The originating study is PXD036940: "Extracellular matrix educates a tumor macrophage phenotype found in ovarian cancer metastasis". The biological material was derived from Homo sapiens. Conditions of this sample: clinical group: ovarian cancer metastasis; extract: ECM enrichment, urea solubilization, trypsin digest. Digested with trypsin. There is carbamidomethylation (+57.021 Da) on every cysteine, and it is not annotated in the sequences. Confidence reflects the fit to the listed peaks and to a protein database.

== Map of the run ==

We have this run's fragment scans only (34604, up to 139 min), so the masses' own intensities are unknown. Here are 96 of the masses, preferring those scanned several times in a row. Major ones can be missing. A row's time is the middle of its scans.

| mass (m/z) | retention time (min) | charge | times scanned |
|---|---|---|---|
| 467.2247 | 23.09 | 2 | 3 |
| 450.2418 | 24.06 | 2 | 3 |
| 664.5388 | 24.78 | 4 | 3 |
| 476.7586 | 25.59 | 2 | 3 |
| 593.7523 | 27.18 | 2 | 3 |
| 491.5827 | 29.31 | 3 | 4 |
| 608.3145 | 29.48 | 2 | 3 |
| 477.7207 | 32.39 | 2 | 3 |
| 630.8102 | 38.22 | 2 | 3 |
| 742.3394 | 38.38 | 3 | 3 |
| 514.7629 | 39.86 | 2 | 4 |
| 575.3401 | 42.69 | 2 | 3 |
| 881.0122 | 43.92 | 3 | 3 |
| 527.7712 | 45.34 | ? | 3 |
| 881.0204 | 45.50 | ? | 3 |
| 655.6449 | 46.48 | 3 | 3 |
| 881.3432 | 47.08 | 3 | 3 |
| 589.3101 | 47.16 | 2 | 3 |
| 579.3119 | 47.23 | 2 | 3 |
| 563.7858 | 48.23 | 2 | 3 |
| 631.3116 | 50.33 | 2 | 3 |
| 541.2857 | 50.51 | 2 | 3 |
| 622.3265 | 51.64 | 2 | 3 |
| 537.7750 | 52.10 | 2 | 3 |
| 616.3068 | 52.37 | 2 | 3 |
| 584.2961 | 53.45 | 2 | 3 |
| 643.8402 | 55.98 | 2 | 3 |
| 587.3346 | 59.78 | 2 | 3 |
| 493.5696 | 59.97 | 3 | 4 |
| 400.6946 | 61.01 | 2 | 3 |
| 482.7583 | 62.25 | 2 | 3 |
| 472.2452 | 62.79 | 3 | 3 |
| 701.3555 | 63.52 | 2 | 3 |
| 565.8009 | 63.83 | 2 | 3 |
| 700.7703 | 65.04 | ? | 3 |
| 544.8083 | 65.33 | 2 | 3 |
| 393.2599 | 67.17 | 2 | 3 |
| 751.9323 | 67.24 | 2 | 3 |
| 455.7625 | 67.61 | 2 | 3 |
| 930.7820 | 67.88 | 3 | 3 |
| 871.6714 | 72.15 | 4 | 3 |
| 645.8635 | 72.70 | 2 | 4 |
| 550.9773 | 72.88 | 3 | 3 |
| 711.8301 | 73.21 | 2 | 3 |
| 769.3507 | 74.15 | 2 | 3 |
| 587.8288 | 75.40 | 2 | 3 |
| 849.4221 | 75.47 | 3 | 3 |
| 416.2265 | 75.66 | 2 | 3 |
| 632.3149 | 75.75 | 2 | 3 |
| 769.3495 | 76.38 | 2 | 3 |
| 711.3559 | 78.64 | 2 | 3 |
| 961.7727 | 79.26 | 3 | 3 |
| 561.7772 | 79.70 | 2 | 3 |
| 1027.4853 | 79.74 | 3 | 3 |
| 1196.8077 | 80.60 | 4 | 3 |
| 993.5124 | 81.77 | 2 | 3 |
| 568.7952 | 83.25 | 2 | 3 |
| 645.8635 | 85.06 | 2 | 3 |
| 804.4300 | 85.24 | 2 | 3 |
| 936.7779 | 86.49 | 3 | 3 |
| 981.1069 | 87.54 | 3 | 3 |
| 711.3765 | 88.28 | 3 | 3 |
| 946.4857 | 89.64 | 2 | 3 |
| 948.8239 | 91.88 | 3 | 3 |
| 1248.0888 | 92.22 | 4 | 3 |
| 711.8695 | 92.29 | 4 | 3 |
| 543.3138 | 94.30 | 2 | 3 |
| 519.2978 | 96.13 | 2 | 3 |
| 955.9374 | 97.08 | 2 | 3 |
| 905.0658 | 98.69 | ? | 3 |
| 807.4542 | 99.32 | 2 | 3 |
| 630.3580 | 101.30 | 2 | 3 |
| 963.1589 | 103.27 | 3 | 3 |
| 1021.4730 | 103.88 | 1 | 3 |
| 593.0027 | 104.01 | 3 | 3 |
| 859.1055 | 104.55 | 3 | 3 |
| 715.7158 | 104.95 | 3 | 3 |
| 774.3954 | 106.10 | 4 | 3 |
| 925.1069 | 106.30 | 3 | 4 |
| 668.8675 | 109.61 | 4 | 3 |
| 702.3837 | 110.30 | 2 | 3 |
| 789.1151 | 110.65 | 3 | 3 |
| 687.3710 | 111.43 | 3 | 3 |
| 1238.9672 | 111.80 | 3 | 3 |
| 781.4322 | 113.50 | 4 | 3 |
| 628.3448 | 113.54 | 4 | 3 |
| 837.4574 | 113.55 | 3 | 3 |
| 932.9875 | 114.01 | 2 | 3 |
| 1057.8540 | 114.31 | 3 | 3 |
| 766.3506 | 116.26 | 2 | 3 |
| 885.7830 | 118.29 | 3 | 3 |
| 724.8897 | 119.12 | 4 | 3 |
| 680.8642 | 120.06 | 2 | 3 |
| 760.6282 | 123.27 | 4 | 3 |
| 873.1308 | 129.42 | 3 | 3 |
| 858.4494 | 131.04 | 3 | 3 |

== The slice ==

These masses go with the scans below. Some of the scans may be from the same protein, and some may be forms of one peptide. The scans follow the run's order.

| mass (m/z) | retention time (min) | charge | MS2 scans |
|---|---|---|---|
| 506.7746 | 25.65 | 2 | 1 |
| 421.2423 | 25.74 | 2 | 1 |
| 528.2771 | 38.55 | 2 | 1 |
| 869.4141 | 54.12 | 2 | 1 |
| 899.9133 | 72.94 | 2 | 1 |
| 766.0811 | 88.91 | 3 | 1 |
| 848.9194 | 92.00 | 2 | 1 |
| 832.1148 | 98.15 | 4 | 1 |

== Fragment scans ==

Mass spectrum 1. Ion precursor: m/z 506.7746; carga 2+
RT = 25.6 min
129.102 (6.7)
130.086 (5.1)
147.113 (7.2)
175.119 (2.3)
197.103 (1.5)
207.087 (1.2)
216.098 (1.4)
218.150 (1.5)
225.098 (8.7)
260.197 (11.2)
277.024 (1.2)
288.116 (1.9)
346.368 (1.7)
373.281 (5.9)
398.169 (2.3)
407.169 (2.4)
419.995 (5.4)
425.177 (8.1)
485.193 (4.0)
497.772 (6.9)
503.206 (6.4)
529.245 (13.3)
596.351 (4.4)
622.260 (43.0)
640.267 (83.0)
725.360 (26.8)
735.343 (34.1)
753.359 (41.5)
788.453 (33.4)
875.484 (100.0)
Interpreted peaks:
147.113 y1 +K
260.197 y2 +L
373.281 y3 +I
788.453 y7
875.484 y8 +S
225.098 b2 +HS
425.177 b4 +AE
640.267 b6 +SQ
753.359 b7 +I
129.102 y1-H2O
130.086 y1-NH3
207.087 b2-H2O
407.169 b4-H2O
622.260 b6-H2O
735.343 b7-H2O
197.103 a2
725.360 a7
497.772 p-H2O^2
216.098 internal SQ
Interpretation: HSAESQILK
How sure: almost certain
Competing matches: none

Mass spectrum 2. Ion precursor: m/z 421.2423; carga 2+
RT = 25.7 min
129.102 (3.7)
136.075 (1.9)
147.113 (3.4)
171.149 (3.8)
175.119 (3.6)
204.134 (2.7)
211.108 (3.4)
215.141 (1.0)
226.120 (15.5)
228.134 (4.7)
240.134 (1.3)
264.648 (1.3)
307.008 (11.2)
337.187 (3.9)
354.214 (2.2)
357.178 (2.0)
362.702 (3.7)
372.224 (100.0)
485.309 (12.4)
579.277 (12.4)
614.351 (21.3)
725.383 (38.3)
Interpreted peaks:
147.113 y1 +K
372.224 y3 +PQ
485.309 y4 +I
614.351 y5 +E
228.134 b2 +VQ
357.178 b3 +E
129.102 y1-H2O
354.214 y3-H2O
725.383 y6-NH3
362.702 y6-H2O^2
211.108 b2-NH3
226.120 internal PQ
Interpretation: VQEIPQK
How sure: almost certain
Competing matches: none

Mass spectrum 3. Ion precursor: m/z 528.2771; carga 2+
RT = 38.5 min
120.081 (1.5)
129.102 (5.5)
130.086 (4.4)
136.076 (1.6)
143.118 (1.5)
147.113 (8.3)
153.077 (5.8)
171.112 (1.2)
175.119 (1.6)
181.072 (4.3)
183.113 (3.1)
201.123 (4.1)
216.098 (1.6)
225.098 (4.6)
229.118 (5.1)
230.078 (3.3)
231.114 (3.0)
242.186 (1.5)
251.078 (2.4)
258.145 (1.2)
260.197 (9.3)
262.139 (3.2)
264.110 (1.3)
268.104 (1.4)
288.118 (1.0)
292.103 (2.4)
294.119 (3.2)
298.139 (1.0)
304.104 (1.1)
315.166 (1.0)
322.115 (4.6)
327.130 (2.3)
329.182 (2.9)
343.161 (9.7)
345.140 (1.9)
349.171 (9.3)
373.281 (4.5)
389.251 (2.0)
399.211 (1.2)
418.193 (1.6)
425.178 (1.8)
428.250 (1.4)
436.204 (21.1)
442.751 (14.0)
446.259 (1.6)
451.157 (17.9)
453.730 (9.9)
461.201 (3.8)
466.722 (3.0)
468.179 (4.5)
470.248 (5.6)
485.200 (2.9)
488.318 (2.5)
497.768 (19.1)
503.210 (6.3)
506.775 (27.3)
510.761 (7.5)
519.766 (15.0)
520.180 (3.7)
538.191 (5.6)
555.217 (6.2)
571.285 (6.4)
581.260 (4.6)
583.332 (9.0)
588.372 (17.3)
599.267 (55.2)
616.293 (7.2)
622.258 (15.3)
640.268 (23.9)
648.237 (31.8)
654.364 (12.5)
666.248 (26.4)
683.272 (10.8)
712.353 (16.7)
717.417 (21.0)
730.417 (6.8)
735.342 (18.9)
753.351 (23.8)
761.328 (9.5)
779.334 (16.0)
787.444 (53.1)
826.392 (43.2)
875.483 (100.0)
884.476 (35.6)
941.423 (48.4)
Compared with scan 1, the neutral mass is about 43.00 Da heavier. Recurring here: scan 1's y1, y2, y3 and y8. Shifted by that mass: that scan's b2 to 268.104, b4 to 468.179, b6 to 683.272.
Interpreted peaks:
147.113 y1 +K
260.197 y2 +L
373.281 y3 +I
588.372 y5 +SQ
717.417 y6 +E
875.483 y8 +SA
181.072 b1 +[Carbamyl]-H
268.104 b2 +S
468.179 b4 +AE
555.217 b5 +S
683.272 b6 +Q
129.102 y1-H2O
130.086 y1-NH3
242.186 y2-H2O
666.248 b6-NH3
779.334 b7-NH3
153.077 a1
519.766 p-NH3^2
288.118 internal SAE
327.130 internal ESQ-H2O
329.182 internal SQI
345.140 internal ESQ
Interpretation: [Carbamyl]-HSAESQILK
How sure: highly likely
Competing matches: none

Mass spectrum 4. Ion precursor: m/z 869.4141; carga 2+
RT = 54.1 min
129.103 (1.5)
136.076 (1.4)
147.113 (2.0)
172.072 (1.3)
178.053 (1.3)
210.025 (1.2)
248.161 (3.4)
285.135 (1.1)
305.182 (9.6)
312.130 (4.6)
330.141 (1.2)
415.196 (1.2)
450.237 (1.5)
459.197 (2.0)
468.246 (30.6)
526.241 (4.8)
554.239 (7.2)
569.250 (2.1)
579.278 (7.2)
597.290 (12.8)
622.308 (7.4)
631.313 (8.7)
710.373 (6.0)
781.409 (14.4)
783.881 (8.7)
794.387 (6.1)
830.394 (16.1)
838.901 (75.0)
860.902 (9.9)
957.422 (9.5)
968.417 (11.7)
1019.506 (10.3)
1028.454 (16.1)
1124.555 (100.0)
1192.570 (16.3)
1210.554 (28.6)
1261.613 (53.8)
Interpreted peaks:
147.113 y1 +K
248.161 y2 +T
305.182 y3 +G
468.246 y4 +Y
597.290 y5 +E
710.373 y6 +L
781.409 y7 +A
1124.555 y10 +SQQ
1261.613 y11 +H
631.313 y11^2
783.881 y14^2 +GTF
172.072 b1 +[Carbamyl]-Q
330.141 b3 +GT
957.422 b8
1028.454 b9 +A
129.103 y1-H2O
450.237 y4-H2O
579.278 y5-H2O
622.308 y11-H2O^2
312.130 b3-H2O
459.197 b4-H2O
860.902 p-NH3^2
285.135 internal FH
415.196 internal SQQA
136.076 imm(Y)
Interpretation: [Carbamyl]-QGTFHSQQALEYGTK
How sure: highly likely
Competing matches: none

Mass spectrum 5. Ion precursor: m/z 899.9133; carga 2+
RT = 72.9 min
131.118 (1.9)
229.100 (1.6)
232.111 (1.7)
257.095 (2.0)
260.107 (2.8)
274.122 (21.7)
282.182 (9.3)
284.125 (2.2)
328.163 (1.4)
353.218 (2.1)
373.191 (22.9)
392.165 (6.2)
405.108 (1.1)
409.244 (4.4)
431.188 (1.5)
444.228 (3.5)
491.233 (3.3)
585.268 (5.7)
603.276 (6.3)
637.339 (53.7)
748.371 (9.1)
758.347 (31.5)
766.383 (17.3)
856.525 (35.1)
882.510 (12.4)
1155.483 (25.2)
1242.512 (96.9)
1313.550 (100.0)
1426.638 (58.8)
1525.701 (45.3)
Interpreted peaks:
409.244 y3 +YVK
637.339 y5 +PM
766.383 y6 +E
1155.483 y9 +NCD
1242.512 y10 +S
1313.550 y11 +A
1426.638 y12 +L
1525.701 y13 +V
274.122 b2 +LC
373.191 b3 +V
748.371 y6-H2O
229.100 internal PM
232.111 internal CV-CO
260.107 internal CV
392.165 internal PMY
405.108 internal CDE
444.228 internal CVLA
491.233 internal PMYV
Interpretation: LCVLASNCDEPMYVK
How sure: almost certain
Competing matches: none

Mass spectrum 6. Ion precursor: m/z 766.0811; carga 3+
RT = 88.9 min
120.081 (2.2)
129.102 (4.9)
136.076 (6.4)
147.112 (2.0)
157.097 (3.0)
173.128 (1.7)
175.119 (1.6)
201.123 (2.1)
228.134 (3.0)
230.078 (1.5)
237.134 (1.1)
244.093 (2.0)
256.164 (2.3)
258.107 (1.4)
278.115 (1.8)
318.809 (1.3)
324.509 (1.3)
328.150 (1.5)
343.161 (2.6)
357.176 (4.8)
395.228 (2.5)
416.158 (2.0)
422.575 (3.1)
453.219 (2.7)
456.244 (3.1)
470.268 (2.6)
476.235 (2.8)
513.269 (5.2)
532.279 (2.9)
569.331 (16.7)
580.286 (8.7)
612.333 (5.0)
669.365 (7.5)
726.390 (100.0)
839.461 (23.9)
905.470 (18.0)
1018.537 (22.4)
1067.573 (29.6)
Interpreted peaks:
147.112 y1 +K
470.268 y4 +SHV
669.365 y6 +AQ
726.390 y7 +G
839.461 y8 +L
157.097 b1 +[Carbamyl]-I
513.269 b4 +INE
612.333 b5 +V
1067.573 b9
905.470 b16-NH3^2
129.102 a1
228.134 internal IN
237.134 internal HV
244.093 internal NE
278.115 internal YN
328.150 internal PTE
343.161 internal NEV
357.176 internal INE
456.244 internal INEV
136.076 imm(Y)
Interpretation: [Carbamyl]-IINEVKPTEIYNLGAQSHVK
How sure: about even
Competing matches: none

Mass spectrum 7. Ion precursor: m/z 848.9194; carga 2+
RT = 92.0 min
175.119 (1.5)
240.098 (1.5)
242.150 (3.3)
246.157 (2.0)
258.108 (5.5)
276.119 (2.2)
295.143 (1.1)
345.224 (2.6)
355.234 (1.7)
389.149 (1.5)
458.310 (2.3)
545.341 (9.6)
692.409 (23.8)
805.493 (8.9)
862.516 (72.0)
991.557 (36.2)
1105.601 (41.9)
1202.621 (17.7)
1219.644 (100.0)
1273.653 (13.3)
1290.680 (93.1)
Interpreted peaks:
175.119 y1 +R
246.157 y2 +A
345.224 y3 +V
458.310 y4 +L
545.341 y5 +S
692.409 y6 +F
805.493 y7 +L
862.516 y8 +G
991.557 y9 +E
1105.601 y10 +N
1219.644 y11 +N
1290.680 y12 +A
276.119 b3 +SST
1202.621 y11-NH3
1273.653 y12-NH3
258.108 b3-H2O
389.149 b4-H2O
Interpretation: SSTMANNEGLFSLVAR
How sure: almost certain
Competing matches: none

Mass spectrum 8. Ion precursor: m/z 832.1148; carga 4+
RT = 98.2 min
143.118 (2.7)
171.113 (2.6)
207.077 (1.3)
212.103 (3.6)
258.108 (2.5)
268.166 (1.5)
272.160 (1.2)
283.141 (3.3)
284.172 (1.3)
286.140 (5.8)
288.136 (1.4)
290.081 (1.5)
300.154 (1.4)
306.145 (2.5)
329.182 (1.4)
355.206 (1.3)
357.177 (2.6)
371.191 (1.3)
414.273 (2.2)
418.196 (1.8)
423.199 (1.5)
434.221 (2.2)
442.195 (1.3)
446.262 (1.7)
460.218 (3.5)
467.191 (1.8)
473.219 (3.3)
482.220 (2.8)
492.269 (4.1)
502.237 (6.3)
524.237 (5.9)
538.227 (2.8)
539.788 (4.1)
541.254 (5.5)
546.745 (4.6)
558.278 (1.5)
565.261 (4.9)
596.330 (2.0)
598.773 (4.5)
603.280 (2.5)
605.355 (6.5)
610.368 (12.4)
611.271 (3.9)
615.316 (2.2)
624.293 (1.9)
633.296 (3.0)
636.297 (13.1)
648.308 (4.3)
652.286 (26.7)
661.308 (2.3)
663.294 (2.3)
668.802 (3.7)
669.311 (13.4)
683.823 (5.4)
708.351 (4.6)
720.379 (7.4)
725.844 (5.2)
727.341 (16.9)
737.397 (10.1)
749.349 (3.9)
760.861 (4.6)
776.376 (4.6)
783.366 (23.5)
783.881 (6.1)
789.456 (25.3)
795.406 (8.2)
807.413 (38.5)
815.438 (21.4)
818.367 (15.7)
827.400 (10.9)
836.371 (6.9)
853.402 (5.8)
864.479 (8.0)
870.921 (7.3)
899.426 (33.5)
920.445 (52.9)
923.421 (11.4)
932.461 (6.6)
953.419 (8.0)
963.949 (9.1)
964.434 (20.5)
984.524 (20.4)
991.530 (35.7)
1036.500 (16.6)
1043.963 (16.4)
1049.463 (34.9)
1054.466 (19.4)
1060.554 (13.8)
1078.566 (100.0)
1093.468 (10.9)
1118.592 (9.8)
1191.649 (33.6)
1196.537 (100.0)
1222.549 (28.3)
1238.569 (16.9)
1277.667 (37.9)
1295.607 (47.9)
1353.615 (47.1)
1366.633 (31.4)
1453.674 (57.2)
Interpreted peaks:
434.221 y3 +MQR
565.261 y4 +M
636.297 y5 +A
783.366 y6 +F
1049.463 y8 +EH
1196.537 y9 +F
598.773 y9^2
1295.607 y10 +V
648.308 y10^2
1366.633 y11 +A
683.823 y11^2
1453.674 y12 +S
727.341 y12^2
783.881 y13^2 +L
827.400 y14^2 +S
870.921 y15^2 +S
899.426 y16^2 +G
963.949 y17^2 +E
1043.963 y18^2 +C
541.254 b4
669.311 b5 +Q
853.402 b7 +PS
652.286 b5-NH3
836.371 b7-NH3
418.196 b7-H2O^2
964.434 b8-NH3
482.220 b8-H2O^2
1093.468 b9-NH3
546.745 b9-H2O^2
611.271 b10-H2O^2
143.118 internal AV-CO
171.113 internal AV
258.108 internal QE
272.160 internal LSA
290.081 internal EC
442.195 internal PSQE
Interpretation: QFQHQPSQEECEGSSLSAVFEHFAMMQR
How sure: almost certain
Competing matches: none

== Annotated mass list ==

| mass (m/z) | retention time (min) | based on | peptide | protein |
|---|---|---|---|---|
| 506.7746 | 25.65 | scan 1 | HSAESQILK | NNMT |
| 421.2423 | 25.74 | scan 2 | VQEIPQK | GMDS |
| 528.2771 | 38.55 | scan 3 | [Carbamyl]-HSAESQILK | NNMT |
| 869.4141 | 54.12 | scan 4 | [Carbamyl]-QGTFHSQQALEYGTK | SUCLG1 |
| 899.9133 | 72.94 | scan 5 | LCVLASNCDEPMYVK | RPS12 |
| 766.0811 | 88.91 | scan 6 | [Carbamyl]-IINEVKPTEIYNLGAQSHVK (only a guess) | GMDS, if the peptide is right |
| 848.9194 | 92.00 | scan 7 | SSTMANNEGLFSLVAR | NNMT |
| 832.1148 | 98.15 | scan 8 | QFQHQPSQEECEGSSLSAVFEHFAMMQR | VTN |

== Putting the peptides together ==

- Scans 1, 3 and 7: 2 peptides of Nicotinamide N-methyltransferase (NNMT, P40261). These scans cover residues 31-39 and 243-258 of its 264 residues.